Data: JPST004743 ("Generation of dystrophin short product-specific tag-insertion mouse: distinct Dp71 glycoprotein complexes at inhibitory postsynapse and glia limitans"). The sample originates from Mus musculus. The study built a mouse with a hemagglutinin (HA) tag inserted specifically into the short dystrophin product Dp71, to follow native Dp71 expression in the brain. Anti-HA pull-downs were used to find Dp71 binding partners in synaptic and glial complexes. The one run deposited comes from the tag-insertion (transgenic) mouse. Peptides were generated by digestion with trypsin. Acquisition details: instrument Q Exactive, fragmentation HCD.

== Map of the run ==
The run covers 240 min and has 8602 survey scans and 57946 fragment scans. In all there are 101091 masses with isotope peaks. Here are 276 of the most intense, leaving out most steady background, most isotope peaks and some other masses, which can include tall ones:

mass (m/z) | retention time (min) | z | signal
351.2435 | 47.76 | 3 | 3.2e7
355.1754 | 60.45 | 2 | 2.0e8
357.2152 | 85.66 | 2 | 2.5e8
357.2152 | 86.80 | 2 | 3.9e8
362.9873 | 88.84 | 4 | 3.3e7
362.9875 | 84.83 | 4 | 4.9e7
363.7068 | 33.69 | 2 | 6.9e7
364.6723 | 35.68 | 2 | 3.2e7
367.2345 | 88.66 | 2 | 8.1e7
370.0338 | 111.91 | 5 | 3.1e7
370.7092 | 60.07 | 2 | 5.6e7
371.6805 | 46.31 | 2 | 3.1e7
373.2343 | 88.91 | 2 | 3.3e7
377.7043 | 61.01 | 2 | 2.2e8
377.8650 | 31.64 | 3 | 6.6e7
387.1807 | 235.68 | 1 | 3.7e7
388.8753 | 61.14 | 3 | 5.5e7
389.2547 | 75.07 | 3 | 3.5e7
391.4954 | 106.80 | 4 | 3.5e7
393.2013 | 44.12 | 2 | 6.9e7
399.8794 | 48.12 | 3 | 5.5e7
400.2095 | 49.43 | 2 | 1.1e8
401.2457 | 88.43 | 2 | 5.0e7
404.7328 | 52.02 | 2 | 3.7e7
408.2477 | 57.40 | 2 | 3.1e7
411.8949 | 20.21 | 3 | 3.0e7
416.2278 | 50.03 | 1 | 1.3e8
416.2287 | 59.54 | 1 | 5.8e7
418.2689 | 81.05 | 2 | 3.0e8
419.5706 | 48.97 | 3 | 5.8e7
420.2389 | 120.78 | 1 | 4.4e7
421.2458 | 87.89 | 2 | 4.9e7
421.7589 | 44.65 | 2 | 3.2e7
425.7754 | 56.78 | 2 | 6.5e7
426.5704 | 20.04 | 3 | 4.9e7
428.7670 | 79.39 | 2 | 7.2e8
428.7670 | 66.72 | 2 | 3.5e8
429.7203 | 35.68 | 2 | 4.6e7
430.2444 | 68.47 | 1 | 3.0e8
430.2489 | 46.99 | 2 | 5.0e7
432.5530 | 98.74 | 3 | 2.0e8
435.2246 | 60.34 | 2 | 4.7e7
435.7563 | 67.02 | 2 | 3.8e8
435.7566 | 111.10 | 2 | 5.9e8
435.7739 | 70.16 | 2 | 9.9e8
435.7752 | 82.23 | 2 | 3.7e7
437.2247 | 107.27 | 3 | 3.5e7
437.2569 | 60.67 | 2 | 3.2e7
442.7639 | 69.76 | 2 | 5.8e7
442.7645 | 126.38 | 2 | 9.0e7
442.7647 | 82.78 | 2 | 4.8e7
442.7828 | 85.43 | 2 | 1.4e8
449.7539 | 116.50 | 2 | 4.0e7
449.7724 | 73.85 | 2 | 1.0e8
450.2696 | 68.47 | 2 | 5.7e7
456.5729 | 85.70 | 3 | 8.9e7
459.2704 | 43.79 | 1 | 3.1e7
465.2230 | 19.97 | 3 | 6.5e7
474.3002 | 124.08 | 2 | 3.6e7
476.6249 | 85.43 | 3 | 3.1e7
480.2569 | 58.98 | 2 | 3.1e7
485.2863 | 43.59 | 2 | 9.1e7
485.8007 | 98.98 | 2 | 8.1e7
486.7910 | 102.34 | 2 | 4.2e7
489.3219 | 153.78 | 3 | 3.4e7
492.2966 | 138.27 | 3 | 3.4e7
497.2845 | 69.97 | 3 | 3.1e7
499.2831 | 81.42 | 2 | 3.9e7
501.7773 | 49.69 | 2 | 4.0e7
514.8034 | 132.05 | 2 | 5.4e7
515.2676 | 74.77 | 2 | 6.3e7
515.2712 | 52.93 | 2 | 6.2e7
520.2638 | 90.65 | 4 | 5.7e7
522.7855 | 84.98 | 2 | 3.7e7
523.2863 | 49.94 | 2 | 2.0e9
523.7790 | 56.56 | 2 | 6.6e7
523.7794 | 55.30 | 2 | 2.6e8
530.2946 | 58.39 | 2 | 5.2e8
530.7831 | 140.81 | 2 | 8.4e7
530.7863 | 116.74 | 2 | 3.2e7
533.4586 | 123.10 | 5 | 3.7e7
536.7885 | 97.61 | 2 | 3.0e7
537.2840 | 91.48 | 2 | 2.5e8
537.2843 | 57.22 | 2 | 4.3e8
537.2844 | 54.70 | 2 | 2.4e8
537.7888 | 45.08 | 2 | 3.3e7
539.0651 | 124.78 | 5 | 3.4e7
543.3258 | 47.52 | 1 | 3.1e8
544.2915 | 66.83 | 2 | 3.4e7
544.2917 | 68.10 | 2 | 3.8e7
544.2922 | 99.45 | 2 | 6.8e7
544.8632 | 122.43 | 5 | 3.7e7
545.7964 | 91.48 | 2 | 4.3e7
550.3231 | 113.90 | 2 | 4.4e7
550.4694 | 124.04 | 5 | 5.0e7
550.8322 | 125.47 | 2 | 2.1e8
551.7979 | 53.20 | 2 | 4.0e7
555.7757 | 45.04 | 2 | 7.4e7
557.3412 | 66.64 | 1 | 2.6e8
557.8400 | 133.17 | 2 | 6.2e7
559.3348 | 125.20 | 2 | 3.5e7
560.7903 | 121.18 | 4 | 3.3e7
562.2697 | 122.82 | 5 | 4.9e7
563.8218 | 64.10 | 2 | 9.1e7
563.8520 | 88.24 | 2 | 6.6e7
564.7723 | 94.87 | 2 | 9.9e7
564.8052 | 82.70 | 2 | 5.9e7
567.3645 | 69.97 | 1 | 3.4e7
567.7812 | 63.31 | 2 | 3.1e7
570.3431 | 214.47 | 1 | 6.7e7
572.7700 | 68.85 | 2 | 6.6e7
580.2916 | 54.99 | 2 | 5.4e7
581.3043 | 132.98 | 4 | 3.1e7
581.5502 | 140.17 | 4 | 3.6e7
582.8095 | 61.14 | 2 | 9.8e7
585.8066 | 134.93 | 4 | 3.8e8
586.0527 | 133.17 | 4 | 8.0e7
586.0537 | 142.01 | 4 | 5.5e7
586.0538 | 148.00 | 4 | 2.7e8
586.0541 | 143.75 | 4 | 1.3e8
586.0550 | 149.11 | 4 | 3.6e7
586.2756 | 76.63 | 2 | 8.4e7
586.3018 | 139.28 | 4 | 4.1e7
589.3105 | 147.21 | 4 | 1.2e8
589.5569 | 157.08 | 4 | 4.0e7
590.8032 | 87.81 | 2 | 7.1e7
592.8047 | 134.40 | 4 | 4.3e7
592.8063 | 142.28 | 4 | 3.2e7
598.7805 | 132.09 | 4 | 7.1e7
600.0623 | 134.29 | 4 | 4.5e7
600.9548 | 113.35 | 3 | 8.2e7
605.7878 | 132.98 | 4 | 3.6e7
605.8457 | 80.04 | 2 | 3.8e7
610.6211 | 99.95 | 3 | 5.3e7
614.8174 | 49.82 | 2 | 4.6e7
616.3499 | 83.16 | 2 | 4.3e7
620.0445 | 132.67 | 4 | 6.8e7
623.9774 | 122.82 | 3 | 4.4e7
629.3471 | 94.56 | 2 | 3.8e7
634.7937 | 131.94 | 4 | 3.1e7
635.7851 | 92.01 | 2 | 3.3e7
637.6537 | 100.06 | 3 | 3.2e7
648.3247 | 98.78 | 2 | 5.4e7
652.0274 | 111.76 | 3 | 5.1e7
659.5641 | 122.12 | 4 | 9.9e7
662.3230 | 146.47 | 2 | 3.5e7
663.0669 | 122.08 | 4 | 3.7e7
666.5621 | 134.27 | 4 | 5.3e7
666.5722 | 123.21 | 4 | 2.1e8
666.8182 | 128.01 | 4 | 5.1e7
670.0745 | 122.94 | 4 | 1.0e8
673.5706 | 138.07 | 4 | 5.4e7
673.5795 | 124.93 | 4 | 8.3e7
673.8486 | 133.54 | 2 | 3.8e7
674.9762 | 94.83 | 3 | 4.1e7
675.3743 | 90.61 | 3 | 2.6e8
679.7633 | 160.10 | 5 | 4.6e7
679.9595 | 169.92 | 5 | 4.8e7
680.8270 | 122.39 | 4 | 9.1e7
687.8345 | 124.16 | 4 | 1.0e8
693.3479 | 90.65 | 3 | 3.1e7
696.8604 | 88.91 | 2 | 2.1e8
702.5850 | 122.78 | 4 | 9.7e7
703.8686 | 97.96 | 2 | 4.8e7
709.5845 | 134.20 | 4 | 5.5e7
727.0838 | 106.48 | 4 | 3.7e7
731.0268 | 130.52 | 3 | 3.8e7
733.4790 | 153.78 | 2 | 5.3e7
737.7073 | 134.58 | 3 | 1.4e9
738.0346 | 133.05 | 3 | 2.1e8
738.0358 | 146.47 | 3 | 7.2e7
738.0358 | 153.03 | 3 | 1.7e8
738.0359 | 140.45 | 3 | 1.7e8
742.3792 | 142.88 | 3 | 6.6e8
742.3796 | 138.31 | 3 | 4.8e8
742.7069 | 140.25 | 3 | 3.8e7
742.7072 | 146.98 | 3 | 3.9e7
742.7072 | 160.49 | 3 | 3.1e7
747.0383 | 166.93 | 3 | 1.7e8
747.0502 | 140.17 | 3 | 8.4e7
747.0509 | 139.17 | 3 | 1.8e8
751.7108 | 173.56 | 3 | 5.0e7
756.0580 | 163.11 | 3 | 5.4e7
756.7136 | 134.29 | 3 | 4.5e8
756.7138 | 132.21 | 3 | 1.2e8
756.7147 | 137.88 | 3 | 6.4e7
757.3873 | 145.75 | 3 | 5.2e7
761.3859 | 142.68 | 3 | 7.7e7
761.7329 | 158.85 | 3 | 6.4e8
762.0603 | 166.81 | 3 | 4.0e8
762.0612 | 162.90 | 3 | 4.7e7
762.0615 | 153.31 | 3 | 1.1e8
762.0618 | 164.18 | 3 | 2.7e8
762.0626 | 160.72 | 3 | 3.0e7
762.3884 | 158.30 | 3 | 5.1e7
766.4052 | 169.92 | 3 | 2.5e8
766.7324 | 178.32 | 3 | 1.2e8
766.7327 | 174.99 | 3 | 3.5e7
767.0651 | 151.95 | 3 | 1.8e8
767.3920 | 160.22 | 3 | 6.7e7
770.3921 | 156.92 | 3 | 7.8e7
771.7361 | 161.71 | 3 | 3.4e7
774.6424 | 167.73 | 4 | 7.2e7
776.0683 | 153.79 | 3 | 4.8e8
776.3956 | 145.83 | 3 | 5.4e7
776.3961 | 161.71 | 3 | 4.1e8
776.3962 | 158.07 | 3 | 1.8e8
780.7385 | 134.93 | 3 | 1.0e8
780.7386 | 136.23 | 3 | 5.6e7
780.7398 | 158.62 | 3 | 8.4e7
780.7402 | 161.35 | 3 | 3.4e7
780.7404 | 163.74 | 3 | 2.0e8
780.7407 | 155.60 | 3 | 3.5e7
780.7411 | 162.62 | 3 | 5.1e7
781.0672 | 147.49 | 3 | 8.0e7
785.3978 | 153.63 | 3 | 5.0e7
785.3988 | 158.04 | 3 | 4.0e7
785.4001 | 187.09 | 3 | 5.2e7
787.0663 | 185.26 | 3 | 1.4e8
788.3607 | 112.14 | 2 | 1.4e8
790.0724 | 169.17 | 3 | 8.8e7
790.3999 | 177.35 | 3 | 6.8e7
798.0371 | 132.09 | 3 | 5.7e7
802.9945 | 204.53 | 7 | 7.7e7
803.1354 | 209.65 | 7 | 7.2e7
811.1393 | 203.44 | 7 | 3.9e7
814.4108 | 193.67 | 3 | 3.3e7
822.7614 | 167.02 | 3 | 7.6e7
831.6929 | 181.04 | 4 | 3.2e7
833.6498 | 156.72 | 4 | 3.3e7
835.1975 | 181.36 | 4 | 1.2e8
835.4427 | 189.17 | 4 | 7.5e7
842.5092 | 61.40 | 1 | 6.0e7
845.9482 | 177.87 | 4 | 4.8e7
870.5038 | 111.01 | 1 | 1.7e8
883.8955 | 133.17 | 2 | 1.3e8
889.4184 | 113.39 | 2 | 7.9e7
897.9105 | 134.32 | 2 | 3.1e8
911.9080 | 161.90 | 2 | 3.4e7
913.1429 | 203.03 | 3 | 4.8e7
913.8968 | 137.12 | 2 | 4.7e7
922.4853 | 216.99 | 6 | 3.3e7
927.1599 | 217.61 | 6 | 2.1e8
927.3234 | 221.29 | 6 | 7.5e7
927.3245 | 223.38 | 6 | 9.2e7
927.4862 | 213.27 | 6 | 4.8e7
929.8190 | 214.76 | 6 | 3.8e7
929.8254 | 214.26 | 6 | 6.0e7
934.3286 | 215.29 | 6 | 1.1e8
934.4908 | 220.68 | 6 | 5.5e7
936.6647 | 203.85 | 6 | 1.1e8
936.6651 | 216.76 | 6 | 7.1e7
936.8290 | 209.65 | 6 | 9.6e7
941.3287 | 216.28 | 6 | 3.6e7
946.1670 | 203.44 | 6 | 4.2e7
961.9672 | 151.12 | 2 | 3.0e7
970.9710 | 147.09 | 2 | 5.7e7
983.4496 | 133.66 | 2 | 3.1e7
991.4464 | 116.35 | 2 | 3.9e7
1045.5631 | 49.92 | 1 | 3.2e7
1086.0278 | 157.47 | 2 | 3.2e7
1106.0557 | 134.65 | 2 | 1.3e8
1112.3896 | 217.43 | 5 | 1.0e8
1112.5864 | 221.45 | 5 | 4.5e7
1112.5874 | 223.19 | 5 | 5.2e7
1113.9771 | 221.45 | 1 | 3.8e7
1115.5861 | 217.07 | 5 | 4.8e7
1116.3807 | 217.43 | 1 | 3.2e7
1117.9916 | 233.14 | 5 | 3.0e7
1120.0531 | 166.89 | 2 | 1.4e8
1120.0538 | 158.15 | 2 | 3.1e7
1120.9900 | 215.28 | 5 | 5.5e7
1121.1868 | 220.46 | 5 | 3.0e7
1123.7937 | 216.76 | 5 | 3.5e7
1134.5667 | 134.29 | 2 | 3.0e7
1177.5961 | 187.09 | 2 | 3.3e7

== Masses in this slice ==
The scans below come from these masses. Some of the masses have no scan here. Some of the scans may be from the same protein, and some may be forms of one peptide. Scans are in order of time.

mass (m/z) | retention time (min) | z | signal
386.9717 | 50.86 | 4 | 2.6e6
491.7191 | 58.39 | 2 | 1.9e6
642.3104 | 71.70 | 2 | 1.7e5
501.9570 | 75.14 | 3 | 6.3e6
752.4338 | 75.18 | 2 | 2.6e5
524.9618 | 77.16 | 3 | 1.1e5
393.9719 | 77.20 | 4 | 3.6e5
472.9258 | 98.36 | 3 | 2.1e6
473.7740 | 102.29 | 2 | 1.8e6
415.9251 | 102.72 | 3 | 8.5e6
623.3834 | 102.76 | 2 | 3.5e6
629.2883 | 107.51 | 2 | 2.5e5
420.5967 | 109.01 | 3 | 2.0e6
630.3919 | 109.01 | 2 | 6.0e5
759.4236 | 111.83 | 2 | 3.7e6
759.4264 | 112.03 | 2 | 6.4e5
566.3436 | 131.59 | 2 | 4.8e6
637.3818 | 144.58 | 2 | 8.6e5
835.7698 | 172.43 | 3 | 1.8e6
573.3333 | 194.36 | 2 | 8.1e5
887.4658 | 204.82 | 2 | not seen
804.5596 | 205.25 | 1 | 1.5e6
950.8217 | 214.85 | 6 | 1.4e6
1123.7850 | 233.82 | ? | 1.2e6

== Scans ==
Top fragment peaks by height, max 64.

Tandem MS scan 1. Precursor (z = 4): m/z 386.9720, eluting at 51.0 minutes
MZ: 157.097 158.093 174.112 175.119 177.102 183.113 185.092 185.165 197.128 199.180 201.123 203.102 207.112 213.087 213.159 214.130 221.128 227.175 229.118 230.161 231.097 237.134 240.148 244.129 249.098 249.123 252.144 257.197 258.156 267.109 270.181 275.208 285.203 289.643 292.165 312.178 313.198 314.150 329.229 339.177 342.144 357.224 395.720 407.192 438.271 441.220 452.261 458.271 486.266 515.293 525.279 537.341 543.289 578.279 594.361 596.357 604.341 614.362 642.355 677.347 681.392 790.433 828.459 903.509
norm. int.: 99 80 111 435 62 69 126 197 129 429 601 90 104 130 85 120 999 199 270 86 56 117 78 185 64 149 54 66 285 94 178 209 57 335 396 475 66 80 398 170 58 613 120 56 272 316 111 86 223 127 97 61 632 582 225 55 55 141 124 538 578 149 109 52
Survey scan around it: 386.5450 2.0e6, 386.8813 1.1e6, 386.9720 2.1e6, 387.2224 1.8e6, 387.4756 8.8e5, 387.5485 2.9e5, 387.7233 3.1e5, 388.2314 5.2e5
Sequences that fit: {"RTVEGVLIVHEHR": "99%"}
Source protein: Cleavage and polyadenylation specificity factor subunit 5 (Nudt21, Q9CQF3)
Labelled peaks:
- internal GV, 157.097
- y1-NH3, 158.093
- y1, 175.119
- internal TV-H2O, 183.113
- internal VL-CO, 185.165
- internal LI-CO, 199.180
- internal TV, 201.123
- internal VL, 213.159
- internal LI, 227.175
- a2, 230.161
- internal VH, 237.134
- b2-H2O, 240.148
- internal HE-H2O, 249.098
- b2, 258.156
- internal HE, 267.109
- internal GVL, 270.181
- y4^2+, 289.643
- y2, 312.178
- a3, 329.229
- y5^2+, 339.177
- b3, 357.224
- y6^2+, 395.720
- y3, 441.220
- y7^2+, 452.261
- a4, 458.271
- b4, 486.266
- a5, 515.293
- b5-H2O, 525.279
- b5, 543.289
- y4, 578.279
- a6, 614.362
- b6, 642.355
- y5, 677.347
- y6, 790.433
- y7, 903.509
Likely interfering peptide: VETFSGVYKK [z=3] - b2 229.118, y2 275.208, y3 438.271, y4 537.341, y5 594.361, y6 681.392, y7 828.459

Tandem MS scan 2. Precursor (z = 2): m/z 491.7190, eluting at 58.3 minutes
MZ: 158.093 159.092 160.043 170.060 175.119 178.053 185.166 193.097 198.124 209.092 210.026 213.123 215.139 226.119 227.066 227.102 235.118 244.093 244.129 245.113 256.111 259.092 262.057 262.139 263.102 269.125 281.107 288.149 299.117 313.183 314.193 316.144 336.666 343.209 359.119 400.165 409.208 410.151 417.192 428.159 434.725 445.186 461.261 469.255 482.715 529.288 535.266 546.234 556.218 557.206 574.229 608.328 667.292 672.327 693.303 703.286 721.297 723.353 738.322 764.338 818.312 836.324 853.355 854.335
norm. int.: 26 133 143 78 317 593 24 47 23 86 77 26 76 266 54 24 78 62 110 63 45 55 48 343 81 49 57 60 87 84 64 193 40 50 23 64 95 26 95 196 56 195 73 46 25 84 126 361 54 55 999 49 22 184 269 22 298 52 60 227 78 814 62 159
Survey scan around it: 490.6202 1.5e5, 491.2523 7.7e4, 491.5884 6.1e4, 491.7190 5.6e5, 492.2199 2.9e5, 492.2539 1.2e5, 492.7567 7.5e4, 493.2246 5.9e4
Sequences that fit: {"(fo)-MREEFDK": "90%"}
Source protein: Cleavage and polyadenylation specificity factor subunit 5 (Nudt21, Q9CQF3)
Labelled peaks:
- b1, 160.043
- y2-H2O, 244.129
- y2-NH3, 245.113
- internal EE, 259.092
- y2, 262.139
- internal FD, 263.102
- a2, 288.149
- b2-NH3, 299.117
- b2, 316.144
- y3, 409.208
- b6-NH3^2+, 410.151
- a3, 417.192
- b3-NH3, 428.159
- b3, 445.186
- precursor-H2O^2+, 482.715
- a4, 546.234
- b4-H2O, 556.218
- b4-NH3, 557.206
- b4, 574.229
- y5, 667.292
- a5, 693.303
- b5-H2O, 703.286
- b5, 721.297
- b6-H2O, 818.312
- b6, 836.324

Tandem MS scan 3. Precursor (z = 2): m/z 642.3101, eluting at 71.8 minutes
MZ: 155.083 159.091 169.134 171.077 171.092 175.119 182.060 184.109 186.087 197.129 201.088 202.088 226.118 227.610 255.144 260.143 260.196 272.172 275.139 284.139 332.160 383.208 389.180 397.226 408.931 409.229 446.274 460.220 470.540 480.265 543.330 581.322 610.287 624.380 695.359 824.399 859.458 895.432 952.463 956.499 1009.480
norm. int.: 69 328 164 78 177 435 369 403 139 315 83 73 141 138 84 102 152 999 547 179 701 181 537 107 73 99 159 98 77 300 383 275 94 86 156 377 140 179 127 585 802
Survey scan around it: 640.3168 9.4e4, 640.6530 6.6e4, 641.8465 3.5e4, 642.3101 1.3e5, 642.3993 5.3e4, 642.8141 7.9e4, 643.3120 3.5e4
Sequences that fit: {"(fo)-FVGGAENTAHPR": "90%"}
Source protein: Insulin-like growth factor-binding protein 5 (Igfbp5, Q07079)
Labelled peaks:
- y1, 175.119
- internal GGA, 186.087
- internal AE, 201.088
- y2-NH3, 255.144
- y2, 272.172
- b2, 275.139
- b3, 332.160
- b4, 389.180
- y3, 409.229
- b5, 460.220
- y4, 480.265
- y5, 581.322
- y6, 695.359
- y7, 824.399
- y8, 895.432
- y9, 952.463
- y10, 1009.480

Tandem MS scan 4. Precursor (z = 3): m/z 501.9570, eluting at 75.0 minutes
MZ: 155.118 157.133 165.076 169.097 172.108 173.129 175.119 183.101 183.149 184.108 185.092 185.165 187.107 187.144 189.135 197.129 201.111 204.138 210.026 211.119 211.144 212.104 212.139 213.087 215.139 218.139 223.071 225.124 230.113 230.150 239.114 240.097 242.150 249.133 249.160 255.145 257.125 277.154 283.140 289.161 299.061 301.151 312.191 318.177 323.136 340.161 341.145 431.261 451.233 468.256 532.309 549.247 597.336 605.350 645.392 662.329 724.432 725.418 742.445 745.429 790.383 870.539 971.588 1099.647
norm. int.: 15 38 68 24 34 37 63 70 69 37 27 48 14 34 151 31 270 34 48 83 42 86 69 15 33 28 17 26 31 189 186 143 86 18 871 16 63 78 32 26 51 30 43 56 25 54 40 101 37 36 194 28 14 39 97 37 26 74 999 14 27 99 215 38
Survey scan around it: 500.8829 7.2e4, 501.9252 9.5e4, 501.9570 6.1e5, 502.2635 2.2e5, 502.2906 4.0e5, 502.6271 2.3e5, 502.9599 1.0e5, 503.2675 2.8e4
Sequences that fit: {"YIQQTKPLTLER(me)": "70%", "YIQQTKPLTLE(me)R": "20%"}
The fragments leave the site open.
Source protein: Cleavage and polyadenylation specificity factor subunit 5 (Nudt21, Q9CQF3)
Labelled peaks (first sequence):
- y1-NH3, 172.108
- internal PL-CO, 183.149
- internal LT-CO, 187.144
- y1, 189.135
- internal LT-H2O, 197.129
- internal PL, 211.144
- internal QT-H2O, 212.104
- internal TK-H2O, 212.139
- internal LT, 215.139
- internal QT, 230.113
- internal TK, 230.150
- internal IQ, 242.150
- a2, 249.160
- internal QQ, 257.125
- b2, 277.154
- y2-NH3, 301.151
- internal PLT, 312.191
- y2, 318.177
- y3, 431.261
- y4, 532.309
- y10-H2O^2+, 605.350
- y5, 645.392
- y6-H2O, 724.432
- y6-NH3, 725.418
- y6, 742.445
- y7, 870.539
- y8, 971.588
- y9, 1099.647

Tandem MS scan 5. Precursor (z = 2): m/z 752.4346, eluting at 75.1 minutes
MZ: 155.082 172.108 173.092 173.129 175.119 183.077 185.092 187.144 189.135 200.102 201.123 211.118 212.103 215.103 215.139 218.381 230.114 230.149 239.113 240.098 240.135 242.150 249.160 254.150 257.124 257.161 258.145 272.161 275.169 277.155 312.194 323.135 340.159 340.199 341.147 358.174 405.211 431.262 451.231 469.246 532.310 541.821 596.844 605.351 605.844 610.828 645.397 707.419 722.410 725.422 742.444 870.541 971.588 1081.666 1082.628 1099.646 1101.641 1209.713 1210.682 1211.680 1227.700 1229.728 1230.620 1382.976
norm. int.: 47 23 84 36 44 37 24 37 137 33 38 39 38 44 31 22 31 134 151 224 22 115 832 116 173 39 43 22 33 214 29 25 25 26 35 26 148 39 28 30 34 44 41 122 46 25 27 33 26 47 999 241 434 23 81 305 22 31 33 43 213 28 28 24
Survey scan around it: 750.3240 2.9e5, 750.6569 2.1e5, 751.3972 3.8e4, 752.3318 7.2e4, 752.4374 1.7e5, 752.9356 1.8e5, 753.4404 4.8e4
Sequences that fit: {"YIQQTKPLTLER(me)": "75%", "YIQQTKPLTLE(me)R": "15%"}
The fragments leave the site open.
Source protein: Cleavage and polyadenylation specificity factor subunit 5 (Nudt21, Q9CQF3)
Labelled peaks (first sequence):
- y1-NH3, 172.108
- internal LT-CO, 187.144
- y1, 189.135
- internal QT-H2O, 212.103
- internal LT, 215.139
- internal QT, 230.114
- internal TK, 230.149
- internal IQ, 242.150
- a2, 249.160
- internal QQ, 257.124
- b2, 277.155
- internal PLT, 312.194
- internal QQT-H2O, 340.159
- internal QQT, 358.174
- b3, 405.211
- y3, 431.262
- y4, 532.310
- y9-NH3^2+, 541.821
- y10-H2O^2+, 605.351
- y10-NH3^2+, 605.844
- y5, 645.397
- y6-NH3, 725.422
- y6, 742.444
- y7, 870.541
- y8, 971.588
- y9-NH3, 1082.628
- y9, 1099.646
- y10-NH3, 1210.682
- y10-NH3 isotope, 1211.680
- y10, 1227.700

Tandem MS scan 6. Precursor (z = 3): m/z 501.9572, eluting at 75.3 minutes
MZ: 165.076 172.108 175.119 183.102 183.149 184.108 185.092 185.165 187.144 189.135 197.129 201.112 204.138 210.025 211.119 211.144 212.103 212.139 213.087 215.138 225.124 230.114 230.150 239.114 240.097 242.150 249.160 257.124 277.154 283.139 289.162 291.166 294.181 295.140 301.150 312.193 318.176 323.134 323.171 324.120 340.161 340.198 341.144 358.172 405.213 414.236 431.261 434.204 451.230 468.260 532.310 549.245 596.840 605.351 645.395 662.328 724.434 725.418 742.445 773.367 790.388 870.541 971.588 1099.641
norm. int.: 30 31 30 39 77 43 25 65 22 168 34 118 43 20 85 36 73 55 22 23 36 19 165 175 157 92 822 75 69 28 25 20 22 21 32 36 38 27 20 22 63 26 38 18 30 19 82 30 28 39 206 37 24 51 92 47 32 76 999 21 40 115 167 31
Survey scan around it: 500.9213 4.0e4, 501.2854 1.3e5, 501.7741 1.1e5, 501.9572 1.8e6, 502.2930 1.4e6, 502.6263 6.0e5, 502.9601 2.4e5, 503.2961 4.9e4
Sequences that fit: {"YIQQTKPLTLER(me)": "75%", "YIQQTKPLTLE(me)R": "10%"}
The fragments leave the site open.
Source protein: Cleavage and polyadenylation specificity factor subunit 5 (Nudt21, Q9CQF3)
Labelled peaks (first sequence):
- y1-NH3, 172.108
- internal PL-CO, 183.149
- internal LT-CO, 187.144
- y1, 189.135
- internal LT-H2O, 197.129
- internal PL, 211.144
- internal QT-H2O, 212.103
- internal TK-H2O, 212.139
- internal LT, 215.138
- internal QT, 230.114
- internal TK, 230.150
- internal IQ, 242.150
- a2, 249.160
- internal QQ, 257.124
- b2, 277.154
- internal PLT-H2O, 294.181
- y2-NH3, 301.150
- internal PLT, 312.193
- y2, 318.176
- internal QQT-H2O, 340.161
- internal QQT, 358.172
- b3, 405.213
- y3-NH3, 414.236
- y3, 431.261
- y4, 532.310
- y10-H2O^2+, 605.351
- y5, 645.395
- y6-H2O, 724.434
- y6-NH3, 725.418
- y6, 742.445
- y7, 870.541
- y8, 971.588
- y9, 1099.641

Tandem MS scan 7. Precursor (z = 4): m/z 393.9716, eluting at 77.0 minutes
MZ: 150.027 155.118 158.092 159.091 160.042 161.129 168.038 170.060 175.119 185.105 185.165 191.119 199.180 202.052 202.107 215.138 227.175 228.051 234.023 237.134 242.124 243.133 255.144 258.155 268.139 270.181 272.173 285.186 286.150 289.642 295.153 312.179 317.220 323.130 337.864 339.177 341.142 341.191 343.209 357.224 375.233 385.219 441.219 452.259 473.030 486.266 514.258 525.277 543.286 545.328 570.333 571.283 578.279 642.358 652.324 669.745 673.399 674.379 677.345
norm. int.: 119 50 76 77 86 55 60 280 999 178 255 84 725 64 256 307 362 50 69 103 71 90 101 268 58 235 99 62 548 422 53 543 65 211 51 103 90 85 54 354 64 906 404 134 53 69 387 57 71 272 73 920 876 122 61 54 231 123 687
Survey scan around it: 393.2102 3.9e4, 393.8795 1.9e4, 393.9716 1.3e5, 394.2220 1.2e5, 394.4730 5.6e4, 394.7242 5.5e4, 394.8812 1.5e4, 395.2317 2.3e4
Compared with scan 1, this peptide measures about 28.00 Da heavier. The peaks in common include scan 1's y1, y2, y3, y4, y4^2+, y5, y5^2+ and y7^2+. Moved by the same mass: scan 1's b2 to 286.150, b3 to 385.219, b4 to 514.258, b5 to 571.283.
Sequences that fit: {"(fo)-RTVEGVLIVHEHR": "80%", "another sequence or form": "20%"}
Source protein: Cleavage and polyadenylation specificity factor subunit 5 (Nudt21, Q9CQF3), if the peptide is right
Labelled peaks:
- y1-NH3, 158.092
- y1, 175.119
- b1, 185.105
- internal LI-CO, 199.180
- internal LI, 227.175
- internal VH, 237.134
- a2, 258.155
- b2-H2O, 268.139
- internal GVL, 270.181
- b2, 286.150
- y4^2+, 289.642
- y2-NH3, 295.153
- y2, 312.179
- y5^2+, 339.177
- a3, 357.224
- b3, 385.219
- y3, 441.219
- y7^2+, 452.259
- a4, 486.266
- b4, 514.258
- a5, 543.286
- b5, 571.283
- y4, 578.279
- y5, 677.345

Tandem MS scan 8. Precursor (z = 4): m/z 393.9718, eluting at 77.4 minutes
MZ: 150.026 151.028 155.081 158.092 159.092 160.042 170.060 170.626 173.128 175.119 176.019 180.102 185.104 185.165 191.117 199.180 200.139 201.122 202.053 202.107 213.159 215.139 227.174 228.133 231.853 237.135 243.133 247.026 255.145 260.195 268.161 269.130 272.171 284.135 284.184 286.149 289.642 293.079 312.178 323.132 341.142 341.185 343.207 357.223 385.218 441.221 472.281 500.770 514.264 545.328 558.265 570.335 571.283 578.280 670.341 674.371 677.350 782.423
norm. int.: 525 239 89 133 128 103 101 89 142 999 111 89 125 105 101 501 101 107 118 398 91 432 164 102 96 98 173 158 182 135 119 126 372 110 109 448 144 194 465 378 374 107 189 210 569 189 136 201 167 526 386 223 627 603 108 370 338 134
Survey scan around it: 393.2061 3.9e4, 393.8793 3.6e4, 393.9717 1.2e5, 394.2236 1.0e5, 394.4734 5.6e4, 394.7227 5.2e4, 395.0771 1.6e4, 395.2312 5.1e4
Compared with scan 1, the neutral mass is about 28.00 Da heavier. The peaks in common include that scan's y1, y2, y3, y4, y4^2+ and y5. Moved by the same mass: scan 1's b2 to 286.149, b3 to 385.218, b4 to 514.264, b5 to 571.283, b6 to 670.341.
Sequences that fit: {"(fo)-RTVEGVLIVHEHR": "85%", "another sequence or form": "15%"}
Source protein: Cleavage and polyadenylation specificity factor subunit 5 (Nudt21, Q9CQF3)
Labelled peaks:
- y1-NH3, 158.092
- y1, 175.119
- b1, 185.104
- b2, 286.149
- y4^2+, 289.642
- y2, 312.178
- a3, 357.223
- b3, 385.218
- y3, 441.221
- b4, 514.264
- b5, 571.283
- y4, 578.280
- b6, 670.341
- y5, 677.350

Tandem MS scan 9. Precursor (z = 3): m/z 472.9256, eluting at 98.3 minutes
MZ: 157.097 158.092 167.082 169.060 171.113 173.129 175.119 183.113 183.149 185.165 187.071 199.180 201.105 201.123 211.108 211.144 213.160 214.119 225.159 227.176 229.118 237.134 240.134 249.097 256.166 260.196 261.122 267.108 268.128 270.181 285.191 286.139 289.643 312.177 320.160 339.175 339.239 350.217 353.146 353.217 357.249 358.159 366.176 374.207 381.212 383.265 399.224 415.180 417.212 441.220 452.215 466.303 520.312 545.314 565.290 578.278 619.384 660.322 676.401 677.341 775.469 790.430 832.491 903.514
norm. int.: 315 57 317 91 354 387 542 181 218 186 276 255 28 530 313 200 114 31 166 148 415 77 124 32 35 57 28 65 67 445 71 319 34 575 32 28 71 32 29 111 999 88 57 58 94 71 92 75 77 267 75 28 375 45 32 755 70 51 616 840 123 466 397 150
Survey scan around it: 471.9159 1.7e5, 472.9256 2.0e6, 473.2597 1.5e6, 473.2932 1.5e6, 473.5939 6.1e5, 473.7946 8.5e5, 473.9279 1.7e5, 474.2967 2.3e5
Relative to scan 8, the neutral mass is about 156.10 Da lighter. Recurring here: that scan's y1, y2, y3, y4, y4^2+ and y5. Shifted by that mass: that scan's b3 to 229.118 (b2 here), b4 to 358.159 (b3 here), b5 to 415.180 (b4 here).
Sequences that fit: {"(fo)-TVEGVLIVHEHR": "80%", "T(fo)VEGVLIVHEHR": "5%", "another sequence or form": "15%"}
The fragments leave the site open.
Source protein: Cleavage and polyadenylation specificity factor subunit 5 (Nudt21, Q9CQF3)
Labelled peaks (first sequence):
- y1-NH3, 158.092
- y1, 175.119
- a2, 201.123
- b2-H2O, 211.108
- b2, 229.118
- internal VEG-H2O, 268.128
- internal GVL, 270.181
- internal VEG, 286.139
- y4^2+, 289.643
- y2, 312.177
- y5^2+, 339.175
- internal IVH, 350.217
- b3, 358.159
- internal VHE, 366.176
- internal GVLI, 383.265
- internal EGVL, 399.224
- b4, 415.180
- y3, 441.220
- y4, 578.278
- y5-NH3, 660.322
- y5, 677.341
- y6, 790.430
- y7, 903.514

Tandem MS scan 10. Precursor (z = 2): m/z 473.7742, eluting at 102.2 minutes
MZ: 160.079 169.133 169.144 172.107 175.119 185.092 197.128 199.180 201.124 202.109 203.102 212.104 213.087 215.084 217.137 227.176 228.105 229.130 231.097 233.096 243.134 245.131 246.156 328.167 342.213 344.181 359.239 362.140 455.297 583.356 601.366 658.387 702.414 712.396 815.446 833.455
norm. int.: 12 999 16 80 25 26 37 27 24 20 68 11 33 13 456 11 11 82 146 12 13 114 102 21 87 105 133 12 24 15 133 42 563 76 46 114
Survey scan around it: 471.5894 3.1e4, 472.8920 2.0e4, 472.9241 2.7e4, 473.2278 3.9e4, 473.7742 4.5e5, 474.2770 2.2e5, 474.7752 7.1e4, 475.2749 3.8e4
Sequences that fit: {"LMTEILGR(me)": "85%", "another sequence or form": "15%"}
Source protein: Cleavage and polyadenylation specificity factor subunit 5 (Nudt21, Q9CQF3)
Labelled peaks:
- y1-NH3, 172.107
- internal IL-CO, 199.180
- internal TE-CO, 203.102
- internal TE-H2O, 213.087
- internal MT-H2O, 215.084
- a2, 217.137
- internal IL, 227.176
- y2-NH3, 229.130
- internal TE, 231.097
- internal MT, 233.096
- internal EI, 243.134
- b2, 245.131
- y2, 246.156
- b3-H2O, 328.167
- y3-NH3, 342.213
- internal TEI, 344.181
- y3, 359.239
- internal MTE, 362.140
- y4-NH3, 455.297
- y5-H2O, 583.356
- y5, 601.366
- y6, 702.414
- y7-H2O, 815.446
- y7, 833.455

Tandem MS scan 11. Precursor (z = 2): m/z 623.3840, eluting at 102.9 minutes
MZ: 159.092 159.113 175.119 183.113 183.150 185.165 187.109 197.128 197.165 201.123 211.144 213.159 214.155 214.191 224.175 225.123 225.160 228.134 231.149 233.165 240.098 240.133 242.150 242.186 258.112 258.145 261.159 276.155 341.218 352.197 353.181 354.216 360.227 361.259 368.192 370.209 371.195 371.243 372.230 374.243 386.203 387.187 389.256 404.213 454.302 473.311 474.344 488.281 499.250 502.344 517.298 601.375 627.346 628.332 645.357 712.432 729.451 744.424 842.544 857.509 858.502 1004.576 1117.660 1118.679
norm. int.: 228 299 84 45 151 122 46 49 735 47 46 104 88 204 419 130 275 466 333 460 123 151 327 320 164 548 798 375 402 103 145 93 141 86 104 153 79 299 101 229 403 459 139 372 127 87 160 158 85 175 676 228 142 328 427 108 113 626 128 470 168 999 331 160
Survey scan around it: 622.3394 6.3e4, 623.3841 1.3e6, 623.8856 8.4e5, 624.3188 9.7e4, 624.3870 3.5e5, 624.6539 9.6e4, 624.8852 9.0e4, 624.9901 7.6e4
Sequences that fit: {"KLFLVQLQEK": "99%"}
Source protein: Cleavage and polyadenylation specificity factor subunit 5 (Nudt21, Q9CQF3)
Labelled peaks:
- internal LV-CO, 185.165
- internal LV, 213.159
- internal QL-CO, 214.155
- a2, 214.191
- b2-H2O, 224.175
- b2-NH3, 225.160
- internal VQ, 228.134
- internal LF-CO, 233.165
- internal QL, 242.150
- b2, 242.186
- y2-H2O, 258.145
- internal LF, 261.159
- y2, 276.155
- internal LVQ, 341.218
- internal LQE-H2O, 353.181
- internal FLV, 360.227
- a3, 361.259
- internal QLQ, 370.209
- internal LQE, 371.195
- b3-H2O, 371.243
- b3-NH3, 372.230
- internal LFL, 374.243
- y3-H2O, 386.203
- y3-NH3, 387.187
- b3, 389.256
- y3, 404.213
- internal LVQL, 454.302
- internal LFLV, 473.311
- a4, 474.344
- internal QLQE, 499.250
- b4, 502.344
- y4, 517.298
- y5-H2O, 627.346
- y5-NH3, 628.332
- y5, 645.357
- b6-NH3, 712.432
- y6, 744.424
- b7, 842.544
- y7, 857.509
- y8, 1004.576
- y9, 1117.660

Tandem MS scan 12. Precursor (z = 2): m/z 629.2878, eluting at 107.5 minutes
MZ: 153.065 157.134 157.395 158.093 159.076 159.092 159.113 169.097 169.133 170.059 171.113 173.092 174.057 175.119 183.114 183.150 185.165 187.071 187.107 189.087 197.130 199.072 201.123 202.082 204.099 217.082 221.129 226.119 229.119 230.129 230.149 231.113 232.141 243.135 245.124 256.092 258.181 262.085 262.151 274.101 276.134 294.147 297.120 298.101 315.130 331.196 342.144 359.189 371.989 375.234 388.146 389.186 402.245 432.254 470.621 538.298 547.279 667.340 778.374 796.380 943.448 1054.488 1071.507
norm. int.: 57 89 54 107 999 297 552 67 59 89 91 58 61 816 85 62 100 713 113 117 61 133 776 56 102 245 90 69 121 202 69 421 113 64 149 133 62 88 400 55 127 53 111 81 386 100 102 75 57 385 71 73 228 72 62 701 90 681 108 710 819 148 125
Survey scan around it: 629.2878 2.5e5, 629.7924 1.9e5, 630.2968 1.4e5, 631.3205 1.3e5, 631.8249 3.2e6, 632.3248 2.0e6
Sequences that fit: {"GEQFEEYLSR": "90%"}
Source protein: Kelch domain-containing protein 4 (Klhdc4, Q921I2)
Labelled peaks:
- y1-NH3, 158.093
- a2, 159.076
- y1, 175.119
- internal LS-H2O, 183.114
- b2, 187.071
- internal LS, 201.123
- y2-NH3, 245.124
- y2, 262.151
- internal QF, 276.134
- b3-H2O, 297.120
- b3-NH3, 298.101
- b3, 315.130
- y3, 375.234
- y4, 538.298
- y5, 667.340
- y6-H2O, 778.374
- y6, 796.380
- y7, 943.448
- y8-NH3, 1054.488
- y8, 1071.507

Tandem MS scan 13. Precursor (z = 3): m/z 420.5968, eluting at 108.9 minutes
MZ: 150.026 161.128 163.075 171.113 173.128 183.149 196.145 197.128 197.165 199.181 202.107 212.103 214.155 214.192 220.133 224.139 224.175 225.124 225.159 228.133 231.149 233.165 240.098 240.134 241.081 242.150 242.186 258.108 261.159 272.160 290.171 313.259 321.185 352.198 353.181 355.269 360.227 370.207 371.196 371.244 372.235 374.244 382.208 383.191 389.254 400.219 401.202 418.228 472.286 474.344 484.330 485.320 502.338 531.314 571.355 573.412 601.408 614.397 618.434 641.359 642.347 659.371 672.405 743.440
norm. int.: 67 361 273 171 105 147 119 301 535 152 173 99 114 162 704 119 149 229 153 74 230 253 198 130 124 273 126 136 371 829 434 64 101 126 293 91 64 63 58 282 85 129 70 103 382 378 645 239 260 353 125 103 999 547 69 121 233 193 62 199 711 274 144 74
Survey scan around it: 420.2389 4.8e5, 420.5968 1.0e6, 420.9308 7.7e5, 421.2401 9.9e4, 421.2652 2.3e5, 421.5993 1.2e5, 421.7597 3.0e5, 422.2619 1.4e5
Against scan 11, this peptide measures about 14.02 Da heavier. The peaks in common include scan 11's b2, b3 and b4. Moved by the same mass: scan 11's y2 to 290.171, y3 to 418.228, y4 to 531.314, y5 to 659.371.
Sequences that fit: {"KLFLVQLQEK(me)": "60%", "KLFLVQLQE(me)K": "30%"}
The fragments leave the site open.
Source protein: Cleavage and polyadenylation specificity factor subunit 5 (Nudt21, Q9CQF3)
Labelled peaks (first sequence):
- y1, 161.128
- internal QL-CO, 214.155
- a2, 214.192
- b2-H2O, 224.175
- b2-NH3, 225.159
- internal VQ, 228.133
- internal LF-CO, 233.165
- internal QE-H2O, 240.098
- internal QL, 242.150
- b2, 242.186
- internal QE, 258.108
- internal LF, 261.159
- y2-H2O, 272.160
- y2, 290.171
- y5-H2O^2+, 321.185
- internal FLV, 360.227
- internal QLQ, 370.207
- b3-H2O, 371.244
- internal LFL, 374.244
- b3, 389.254
- y3-H2O, 400.219
- y3-NH3, 401.202
- y3, 418.228
- a4, 474.344
- b4-H2O, 484.330
- b4, 502.338
- y4, 531.314
- a5, 573.412
- b5, 601.408
- y5-H2O, 641.359
- y5-NH3, 642.347
- y5, 659.371

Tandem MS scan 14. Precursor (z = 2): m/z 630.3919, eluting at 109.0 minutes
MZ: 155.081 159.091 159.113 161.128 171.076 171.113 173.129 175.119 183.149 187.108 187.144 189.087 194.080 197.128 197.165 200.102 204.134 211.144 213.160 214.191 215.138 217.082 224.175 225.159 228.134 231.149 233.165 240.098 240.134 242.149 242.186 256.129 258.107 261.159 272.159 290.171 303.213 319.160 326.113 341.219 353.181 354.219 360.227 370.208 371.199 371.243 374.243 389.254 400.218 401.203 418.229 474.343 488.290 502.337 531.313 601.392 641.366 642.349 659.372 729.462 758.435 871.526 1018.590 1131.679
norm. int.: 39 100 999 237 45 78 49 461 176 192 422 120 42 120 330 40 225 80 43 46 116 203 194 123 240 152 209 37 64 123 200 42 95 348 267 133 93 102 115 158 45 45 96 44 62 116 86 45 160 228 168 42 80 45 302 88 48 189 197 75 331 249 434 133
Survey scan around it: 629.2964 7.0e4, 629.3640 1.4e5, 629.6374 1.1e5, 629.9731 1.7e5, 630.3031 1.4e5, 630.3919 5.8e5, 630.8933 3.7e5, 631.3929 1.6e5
Compared with scan 11, the neutral mass is about 14.02 Da heavier. Shared peaks include that scan's b2, b3 and b4. Moved by the same mass: that scan's y2 to 290.171, y3 to 418.229, y4 to 531.313, y5 to 659.372, y6 to 758.435.
Sequences that fit: {"KLFLVQLQEK(me)": "60%", "KLFLVQLQE(me)K": "30%"}
The fragments leave the site open.
Source protein: Cleavage and polyadenylation specificity factor subunit 5 (Nudt21, Q9CQF3)
Labelled peaks (first sequence):
- y1, 161.128
- a2, 214.191
- b2-H2O, 224.175
- b2-NH3, 225.159
- b2, 242.186
- y2-H2O, 272.159
- y2, 290.171
- internal LVQ, 341.219
- internal FLV, 360.227
- internal QLQ, 370.208
- b3-H2O, 371.243
- internal LFL, 374.243
- b3, 389.254
- y3-H2O, 400.218
- y3-NH3, 401.203
- y3, 418.229
- a4, 474.343
- b4, 502.337
- y4, 531.313
- y5-H2O, 641.366
- y5-NH3, 642.349
- y5, 659.372
- b6, 729.462
- y6, 758.435
- y7, 871.526
- y8, 1018.590
- y9, 1131.679

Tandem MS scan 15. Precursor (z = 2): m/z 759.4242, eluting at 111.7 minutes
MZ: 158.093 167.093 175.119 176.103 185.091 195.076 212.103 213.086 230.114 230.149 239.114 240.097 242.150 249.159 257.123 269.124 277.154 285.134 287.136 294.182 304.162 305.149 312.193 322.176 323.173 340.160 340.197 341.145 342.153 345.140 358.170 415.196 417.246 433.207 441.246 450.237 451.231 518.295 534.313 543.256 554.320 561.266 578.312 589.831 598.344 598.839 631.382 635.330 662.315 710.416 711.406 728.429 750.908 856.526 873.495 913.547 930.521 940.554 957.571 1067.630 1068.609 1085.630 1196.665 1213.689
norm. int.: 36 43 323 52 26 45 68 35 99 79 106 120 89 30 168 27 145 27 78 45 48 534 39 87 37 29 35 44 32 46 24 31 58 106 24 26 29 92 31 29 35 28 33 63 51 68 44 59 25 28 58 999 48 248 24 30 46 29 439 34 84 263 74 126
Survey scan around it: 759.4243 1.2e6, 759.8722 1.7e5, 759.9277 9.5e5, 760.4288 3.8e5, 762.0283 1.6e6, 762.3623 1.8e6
Sequences that fit: {"(fo)-YIQQTKPLTLER": "85%", "another sequence or form": "15%"}
Source protein: Cleavage and polyadenylation specificity factor subunit 5 (Nudt21, Q9CQF3)
Labelled peaks:
- y1-NH3, 158.093
- y1, 175.119
- internal QT-H2O, 212.103
- internal QT, 230.114
- internal TK, 230.149
- internal IQ, 242.150
- internal QQ, 257.123
- a2, 277.154
- b2-H2O, 287.136
- internal PLT-H2O, 294.182
- y2, 304.162
- b2, 305.149
- internal PLT, 312.193
- internal QQT-H2O, 340.160
- internal QQT, 358.170
- b3-H2O, 415.196
- y3, 417.246
- b3, 433.207
- y4, 518.295
- y9-H2O^2+, 534.313
- b4-H2O, 543.256
- internal PLTLE, 554.320
- b4, 561.266
- y10-H2O^2+, 598.344
- b10-H2O^2+, 598.839
- y5, 631.382
- b5, 662.315
- y6-H2O, 710.416
- y6-NH3, 711.406
- y6, 728.429
- precursor-NH3^2+, 750.908
- y7, 856.526
- y8-NH3, 940.554
- y8, 957.571
- y9-H2O, 1067.630
- y9-NH3, 1068.609
- y9, 1085.630
- b10-H2O, 1196.665
- y10, 1213.689

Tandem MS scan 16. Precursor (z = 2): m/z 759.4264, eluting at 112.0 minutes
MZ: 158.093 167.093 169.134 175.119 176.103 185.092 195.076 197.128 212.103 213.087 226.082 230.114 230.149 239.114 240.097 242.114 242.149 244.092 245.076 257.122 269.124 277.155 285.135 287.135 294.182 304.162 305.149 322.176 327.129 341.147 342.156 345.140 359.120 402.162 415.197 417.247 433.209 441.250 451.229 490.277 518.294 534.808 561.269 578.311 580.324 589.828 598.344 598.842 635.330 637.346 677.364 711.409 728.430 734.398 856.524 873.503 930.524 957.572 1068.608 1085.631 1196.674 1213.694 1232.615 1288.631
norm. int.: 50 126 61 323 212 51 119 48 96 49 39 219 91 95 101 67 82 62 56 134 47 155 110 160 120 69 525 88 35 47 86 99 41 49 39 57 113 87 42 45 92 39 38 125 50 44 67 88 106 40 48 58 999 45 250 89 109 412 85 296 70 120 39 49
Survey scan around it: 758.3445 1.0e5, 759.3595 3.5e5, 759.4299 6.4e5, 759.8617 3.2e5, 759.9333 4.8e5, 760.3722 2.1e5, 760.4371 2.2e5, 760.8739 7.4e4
Same precursor as scan 15 and at about the same time. The peaks in common include scan 15's y2, y3, y4, y6, y7, y8, y9 and y10.
Sequences that fit: {"(fo)-YIQQTKPLTLER": "85%", "another sequence or form": "15%"}
Source protein: Cleavage and polyadenylation specificity factor subunit 5 (Nudt21, Q9CQF3)
Labelled peaks:
- y1-NH3, 158.093
- y1, 175.119
- internal QT-H2O, 212.103
- internal QT, 230.114
- internal TK, 230.149
- internal IQ, 242.149
- internal QQ, 257.122
- a2, 277.155
- b2-H2O, 287.135
- y2, 304.162
- b2, 305.149
- b3-H2O, 415.197
- y3, 417.247
- b3, 433.209
- y4, 518.294
- y9-NH3^2+, 534.808
- b4, 561.269
- y10-H2O^2+, 598.344
- b10-H2O^2+, 598.842
- y6-NH3, 711.409
- y6, 728.430
- y7, 856.524
- y8, 957.572
- y9-NH3, 1068.608
- y9, 1085.631
- b10-H2O, 1196.674
- y10, 1213.694

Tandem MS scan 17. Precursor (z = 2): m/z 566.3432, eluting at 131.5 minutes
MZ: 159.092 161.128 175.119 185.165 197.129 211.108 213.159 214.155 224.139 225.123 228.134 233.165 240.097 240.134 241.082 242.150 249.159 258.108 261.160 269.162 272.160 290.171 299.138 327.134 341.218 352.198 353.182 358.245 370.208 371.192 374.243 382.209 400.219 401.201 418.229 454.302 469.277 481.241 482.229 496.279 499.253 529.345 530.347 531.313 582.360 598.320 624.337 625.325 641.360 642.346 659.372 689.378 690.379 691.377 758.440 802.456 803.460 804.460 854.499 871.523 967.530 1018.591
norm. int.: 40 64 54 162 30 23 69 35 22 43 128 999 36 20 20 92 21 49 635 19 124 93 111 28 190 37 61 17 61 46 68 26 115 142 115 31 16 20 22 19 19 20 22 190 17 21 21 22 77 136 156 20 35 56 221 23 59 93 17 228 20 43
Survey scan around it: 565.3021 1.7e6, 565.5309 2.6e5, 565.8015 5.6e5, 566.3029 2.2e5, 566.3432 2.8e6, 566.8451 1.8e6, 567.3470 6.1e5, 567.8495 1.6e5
Sequences that fit: {"LFLVQLQE(me)K": "65%", "LFLVQLQEK(me)": "25%"}
The fragments leave the site open.
Source protein: Cleavage and polyadenylation specificity factor subunit 5 (Nudt21, Q9CQF3)
Labelled peaks (first sequence):
- internal LV-CO, 185.165
- internal LV, 213.159
- internal QL-CO, 214.155
- internal VQ, 228.134
- a2, 233.165
- internal QL, 242.150
- b2, 261.160
- y2-H2O, 272.160
- y2, 290.171
- internal LVQ, 341.218
- internal QLQ, 370.208
- b3, 374.243
- y3-H2O, 400.219
- y3-NH3, 401.201
- y3, 418.229
- internal LVQL, 454.302
- internal VQLQ, 469.277
- y4, 531.313
- y5-H2O, 641.360
- y5-NH3, 642.346
- y5, 659.372
- y6, 758.440
- y7-NH3, 854.499
- y7, 871.523
- y8, 1018.591

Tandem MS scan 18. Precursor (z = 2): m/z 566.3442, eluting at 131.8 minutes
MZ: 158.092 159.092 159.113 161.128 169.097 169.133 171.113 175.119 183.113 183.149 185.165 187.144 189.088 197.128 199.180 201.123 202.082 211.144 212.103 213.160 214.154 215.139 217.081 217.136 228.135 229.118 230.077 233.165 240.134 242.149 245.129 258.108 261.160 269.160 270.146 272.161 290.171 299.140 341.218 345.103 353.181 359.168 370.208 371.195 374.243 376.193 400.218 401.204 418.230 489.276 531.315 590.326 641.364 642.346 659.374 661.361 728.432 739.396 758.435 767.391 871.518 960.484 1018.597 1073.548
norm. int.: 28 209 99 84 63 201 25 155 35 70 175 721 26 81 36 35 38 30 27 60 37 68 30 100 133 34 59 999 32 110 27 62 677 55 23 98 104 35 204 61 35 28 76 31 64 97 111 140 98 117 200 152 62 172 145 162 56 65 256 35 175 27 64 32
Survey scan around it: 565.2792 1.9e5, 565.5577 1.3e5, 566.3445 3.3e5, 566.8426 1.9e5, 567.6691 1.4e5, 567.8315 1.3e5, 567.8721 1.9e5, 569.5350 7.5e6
Sequences that fit: {"LFLVQLQE(me)K": "65%", "LFLVQLQEK(me)": "25%"}
The fragments leave the site open.
Source protein: Cleavage and polyadenylation specificity factor subunit 5 (Nudt21, Q9CQF3)
Labelled peaks (first sequence):
- internal LV-CO, 185.165
- internal LV, 213.160
- internal QL-CO, 214.154
- internal VQ, 228.135
- a2, 233.165
- internal QL, 242.149
- b2, 261.160
- y2-H2O, 272.161
- y2, 290.171
- internal LVQ, 341.218
- internal QLQ, 370.208
- b3, 374.243
- y3-H2O, 400.218
- y3-NH3, 401.204
- y3, 418.230
- y4, 531.315
- y5-H2O, 641.364
- y5-NH3, 642.346
- y5, 659.374
- y6, 758.435
- y7, 871.518
- y8, 1018.597

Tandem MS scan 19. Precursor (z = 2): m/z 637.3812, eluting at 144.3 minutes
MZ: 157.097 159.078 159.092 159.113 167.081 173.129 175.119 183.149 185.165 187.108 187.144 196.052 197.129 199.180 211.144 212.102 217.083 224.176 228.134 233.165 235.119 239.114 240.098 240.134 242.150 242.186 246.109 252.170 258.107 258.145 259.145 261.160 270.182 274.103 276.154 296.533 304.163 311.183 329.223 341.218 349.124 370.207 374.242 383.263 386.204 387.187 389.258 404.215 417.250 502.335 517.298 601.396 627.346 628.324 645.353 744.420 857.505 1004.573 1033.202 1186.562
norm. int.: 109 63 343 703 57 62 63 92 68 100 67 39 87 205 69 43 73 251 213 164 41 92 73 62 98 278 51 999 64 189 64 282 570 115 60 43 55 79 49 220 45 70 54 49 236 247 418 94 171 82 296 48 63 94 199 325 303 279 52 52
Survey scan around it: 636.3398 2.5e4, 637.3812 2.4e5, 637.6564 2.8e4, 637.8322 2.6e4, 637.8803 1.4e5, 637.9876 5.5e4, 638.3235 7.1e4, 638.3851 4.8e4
Relative to scan 11, the neutral mass is about 27.99 Da heavier. Recurring here: scan 11's y2, y3, y4, y5, y6, y7 and y8. Moved by the same mass: scan 11's b2 to 270.182, b3 to 417.250.
Sequences that fit: {"(fo)-KLFLVQLQEK": "85%", "another sequence or form": "15%"}
Source protein: Cleavage and polyadenylation specificity factor subunit 5 (Nudt21, Q9CQF3)
Labelled peaks:
- b1, 157.097
- internal VQ, 228.134
- internal LF-CO, 233.165
- internal QE-H2O, 240.098
- internal QL, 242.150
- a2, 242.186
- b2-H2O, 252.170
- internal QE, 258.107
- y2-H2O, 258.145
- internal LF, 261.160
- b2, 270.182
- y2, 276.154
- internal LVQ, 341.218
- internal QLQ, 370.207
- internal LFL, 374.242
- y3-H2O, 386.204
- y3-NH3, 387.187
- a3, 389.258
- y3, 404.215
- b3, 417.250
- y4, 517.298
- y5-H2O, 627.346
- y5-NH3, 628.324
- y5, 645.353
- y6, 744.420
- y7, 857.505
- y8, 1004.573

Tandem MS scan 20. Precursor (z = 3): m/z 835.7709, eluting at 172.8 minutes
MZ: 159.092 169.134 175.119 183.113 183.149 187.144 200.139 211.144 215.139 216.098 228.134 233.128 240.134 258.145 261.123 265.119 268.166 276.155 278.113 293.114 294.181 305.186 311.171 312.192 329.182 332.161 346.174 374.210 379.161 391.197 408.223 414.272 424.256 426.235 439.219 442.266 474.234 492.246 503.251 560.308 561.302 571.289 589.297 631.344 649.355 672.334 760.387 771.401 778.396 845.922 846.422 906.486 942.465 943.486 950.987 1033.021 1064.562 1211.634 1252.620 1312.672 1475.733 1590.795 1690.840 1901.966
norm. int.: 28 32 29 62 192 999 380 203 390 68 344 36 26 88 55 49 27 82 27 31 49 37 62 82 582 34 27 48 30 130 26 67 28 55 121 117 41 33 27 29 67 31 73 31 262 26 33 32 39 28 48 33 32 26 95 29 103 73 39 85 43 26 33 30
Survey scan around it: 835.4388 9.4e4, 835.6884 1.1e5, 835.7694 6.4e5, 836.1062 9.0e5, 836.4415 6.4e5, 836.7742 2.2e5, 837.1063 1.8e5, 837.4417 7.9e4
Sequences that fit: {"TINLYPLTNYTFGTKEPLYEK": "99%"}
Source protein: Cleavage and polyadenylation specificity factor subunit 5 (Nudt21, Q9CQF3)
Labelled peaks:
- internal PL-CO, 183.149
- a2, 187.144
- internal IN-CO, 200.139
- internal PL, 211.144
- b2, 215.139
- internal TN, 216.098
- internal IN, 228.134
- internal YP-CO, 233.128
- y2-H2O, 258.145
- internal YP, 261.123
- internal YT, 265.119
- y2, 276.155
- internal NY, 278.113
- internal YE, 293.114
- internal PLT-H2O, 294.181
- b3-H2O, 311.171
- internal PLT, 312.192
- b3, 329.182
- internal LYP, 374.210
- internal TNY, 379.161
- internal NLY, 391.197
- a4, 414.272
- b4-H2O, 424.256
- internal PLTN, 426.235
- y3, 439.219
- b4, 442.266
- internal LTNY, 492.246
- internal EPLY, 503.251
- internal PLTNY, 589.297
- y5-H2O, 631.344
- y5, 649.355
- y6-H2O, 760.387
- y6, 778.396
- y14^2+, 845.922
- y14^2+ isotope, 846.422
- y7, 906.486
- y16^2+, 950.987
- y9, 1064.562
- y10, 1211.634
- y11, 1312.672
- y12, 1475.733
- y14, 1690.840

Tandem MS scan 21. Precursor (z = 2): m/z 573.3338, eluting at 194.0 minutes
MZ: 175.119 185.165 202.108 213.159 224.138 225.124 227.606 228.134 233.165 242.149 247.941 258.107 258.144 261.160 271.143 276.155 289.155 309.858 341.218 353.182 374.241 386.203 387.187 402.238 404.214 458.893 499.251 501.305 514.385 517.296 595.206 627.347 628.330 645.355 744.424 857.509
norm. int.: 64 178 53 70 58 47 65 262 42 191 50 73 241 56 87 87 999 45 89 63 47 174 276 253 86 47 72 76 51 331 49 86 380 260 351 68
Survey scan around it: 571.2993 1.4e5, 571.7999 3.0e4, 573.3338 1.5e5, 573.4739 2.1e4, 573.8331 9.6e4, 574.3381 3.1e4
Relative to scan 19, this peptide measures about 128.09 Da lighter. Recurring here: that scan's y2, y3, y4, y5, y6 and y7. Shifted by that mass: that scan's b3 to 289.155 (b2 here).
Sequences that fit: {"(fo)-LFLVQLQEK": "90%"}
Source protein: Cleavage and polyadenylation specificity factor subunit 5 (Nudt21, Q9CQF3)
Labelled peaks:
- internal LV-CO, 185.165
- internal LV, 213.159
- internal VQ, 228.134
- internal QL, 242.149
- internal QE, 258.107
- y2-H2O, 258.144
- a2, 261.160
- b2-H2O, 271.143
- y2, 276.155
- b2, 289.155
- internal LVQ, 341.218
- a3, 374.241
- y3-H2O, 386.203
- y3-NH3, 387.187
- b3, 402.238
- y3, 404.214
- internal QLQE, 499.251
- b4, 501.305
- y4, 517.296
- y5-H2O, 627.347
- y5-NH3, 628.330
- y5, 645.355
- y6, 744.424
- y7, 857.509

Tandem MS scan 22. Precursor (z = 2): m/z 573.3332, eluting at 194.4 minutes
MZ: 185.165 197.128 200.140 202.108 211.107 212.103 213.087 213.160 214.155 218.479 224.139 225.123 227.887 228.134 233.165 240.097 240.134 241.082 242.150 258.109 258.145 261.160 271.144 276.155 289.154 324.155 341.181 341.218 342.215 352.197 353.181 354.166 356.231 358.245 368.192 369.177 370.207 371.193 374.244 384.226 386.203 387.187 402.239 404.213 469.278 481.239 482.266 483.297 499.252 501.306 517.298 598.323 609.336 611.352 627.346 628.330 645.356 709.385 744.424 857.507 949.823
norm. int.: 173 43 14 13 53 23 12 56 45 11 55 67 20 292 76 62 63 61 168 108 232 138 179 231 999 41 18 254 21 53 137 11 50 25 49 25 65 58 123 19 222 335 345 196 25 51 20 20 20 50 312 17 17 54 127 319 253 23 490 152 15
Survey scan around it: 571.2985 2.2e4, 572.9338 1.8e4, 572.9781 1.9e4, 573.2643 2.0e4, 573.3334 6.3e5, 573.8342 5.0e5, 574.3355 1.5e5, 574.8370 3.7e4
Same precursor as scan 21 and at about the same time. Recurring here: that scan's b3, b4, y2, y3, y4, y5, y6 and y7.
Sequences that fit: {"(fo)-LFLVQLQEK": "85%", "another sequence or form": "15%"}
Source protein: Cleavage and polyadenylation specificity factor subunit 5 (Nudt21, Q9CQF3)
Labelled peaks:
- internal LV-CO, 185.165
- internal VQ-CO, 200.140
- internal LV, 213.160
- internal QL-CO, 214.155
- internal VQ, 228.134
- internal QE-H2O, 240.097
- internal QL, 242.150
- internal QE, 258.109
- y2-H2O, 258.145
- a2, 261.160
- b2-H2O, 271.144
- y2, 276.155
- b2, 289.154
- internal LVQ, 341.218
- internal LQE-H2O, 353.181
- internal QLQ, 370.207
- internal LQE, 371.193
- a3, 374.244
- b3-H2O, 384.226
- y3-H2O, 386.203
- y3-NH3, 387.187
- b3, 402.239
- y3, 404.213
- internal VQLQ, 469.278
- b4-H2O, 483.297
- internal QLQE, 499.252
- b4, 501.306
- y4, 517.298
- b5-H2O, 611.352
- y5-H2O, 627.346
- y5-NH3, 628.330
- y5, 645.356
- y6, 744.424
- y7, 857.507

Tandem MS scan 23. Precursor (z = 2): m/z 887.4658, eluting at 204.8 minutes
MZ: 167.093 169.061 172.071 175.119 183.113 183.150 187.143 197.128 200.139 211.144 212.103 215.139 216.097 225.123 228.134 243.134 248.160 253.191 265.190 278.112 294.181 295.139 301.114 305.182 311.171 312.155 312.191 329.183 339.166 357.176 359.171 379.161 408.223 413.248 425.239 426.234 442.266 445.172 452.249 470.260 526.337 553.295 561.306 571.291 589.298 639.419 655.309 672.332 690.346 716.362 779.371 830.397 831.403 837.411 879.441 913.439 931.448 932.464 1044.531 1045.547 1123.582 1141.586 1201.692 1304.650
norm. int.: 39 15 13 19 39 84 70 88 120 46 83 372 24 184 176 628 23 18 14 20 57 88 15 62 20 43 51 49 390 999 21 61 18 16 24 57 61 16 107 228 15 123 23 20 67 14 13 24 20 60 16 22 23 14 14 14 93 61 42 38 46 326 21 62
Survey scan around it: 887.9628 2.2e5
Sequences that fit: {"(fo)-TINLYPLTNYTFGTK": "85%", "another sequence or form": "15%"}
Source protein: Cleavage and polyadenylation specificity factor subunit 5 (Nudt21, Q9CQF3)
Labelled peaks:
- internal PL-CO, 183.150
- internal IN-CO, 200.139
- internal PL, 211.144
- a2, 215.139
- internal TN, 216.097
- b2-H2O, 225.123
- internal IN, 228.134
- b2, 243.134
- y2, 248.160
- internal NY, 278.112
- internal PLT-H2O, 294.181
- y3, 305.182
- internal PLT, 312.191
- a3, 329.183
- b3-H2O, 339.166
- b3, 357.176
- internal TNY, 379.161
- internal PLTN, 426.234
- a4, 442.266
- y4, 452.249
- b4, 470.260
- y5, 553.295
- internal PLTNY, 589.298
- internal PLTNYT, 690.346
- y6, 716.362
- y7, 830.397
- y7 isotope, 831.403
- y8-H2O, 913.439
- y8, 931.448
- y9, 1044.531
- y10-H2O, 1123.582
- y10, 1141.586
- y11, 1304.650

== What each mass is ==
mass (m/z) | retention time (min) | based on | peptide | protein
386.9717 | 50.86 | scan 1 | RTVEGVLIVHEHR | Nudt21
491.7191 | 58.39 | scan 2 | (fo)-MREEFDK | Nudt21
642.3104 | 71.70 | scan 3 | (fo)-FVGGAENTAHPR | Igfbp5
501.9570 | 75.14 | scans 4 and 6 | YIQQTKPLTLER(me) (site uncertain) | Nudt21
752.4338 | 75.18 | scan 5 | YIQQTKPLTLER(me) (site uncertain) | Nudt21
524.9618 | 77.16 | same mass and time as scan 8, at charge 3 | (fo)-RTVEGVLIVHEHR | Nudt21
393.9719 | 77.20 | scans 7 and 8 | (fo)-RTVEGVLIVHEHR | Nudt21
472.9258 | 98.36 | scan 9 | (fo)-TVEGVLIVHEHR (site uncertain) | Nudt21
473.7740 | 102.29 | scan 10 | LMTEILGR(me) | Nudt21
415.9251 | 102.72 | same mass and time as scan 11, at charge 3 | KLFLVQLQEK | Nudt21
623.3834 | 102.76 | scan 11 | KLFLVQLQEK | Nudt21
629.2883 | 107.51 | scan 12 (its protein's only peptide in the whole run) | GEQFEEYLSR | Klhdc4 (rests on one peptide)
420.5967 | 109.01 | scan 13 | KLFLVQLQEK(me) (site uncertain) | Nudt21
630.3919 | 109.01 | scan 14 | KLFLVQLQEK(me) (site uncertain) | Nudt21
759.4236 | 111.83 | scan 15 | (fo)-YIQQTKPLTLER | Nudt21
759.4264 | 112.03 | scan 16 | (fo)-YIQQTKPLTLER | Nudt21
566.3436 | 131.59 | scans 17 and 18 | LFLVQLQE(me)K (site uncertain) | Nudt21
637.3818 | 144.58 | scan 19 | (fo)-KLFLVQLQEK | Nudt21
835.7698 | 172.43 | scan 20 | TINLYPLTNYTFGTKEPLYEK | Nudt21
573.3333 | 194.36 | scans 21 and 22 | (fo)-LFLVQLQEK | Nudt21
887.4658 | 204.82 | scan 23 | (fo)-TINLYPLTNYTFGTK | Nudt21
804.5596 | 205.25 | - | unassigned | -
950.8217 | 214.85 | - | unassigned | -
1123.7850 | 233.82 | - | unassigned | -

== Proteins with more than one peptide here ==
- Scans 1, 2, 4, 5, 6, 8, 9, 10, 11, 13, 14, 15, 16, 17, 18, 19, 20, 21, 22 and 23: 9 peptides of Cleavage and polyadenylation specificity factor subunit 5 (Nudt21, Q9CQF3). These scans cover residues 24-56, 67-73, 78-90, 124-131 and 173-182 of its 227 residues. Scan 7 may belong here too.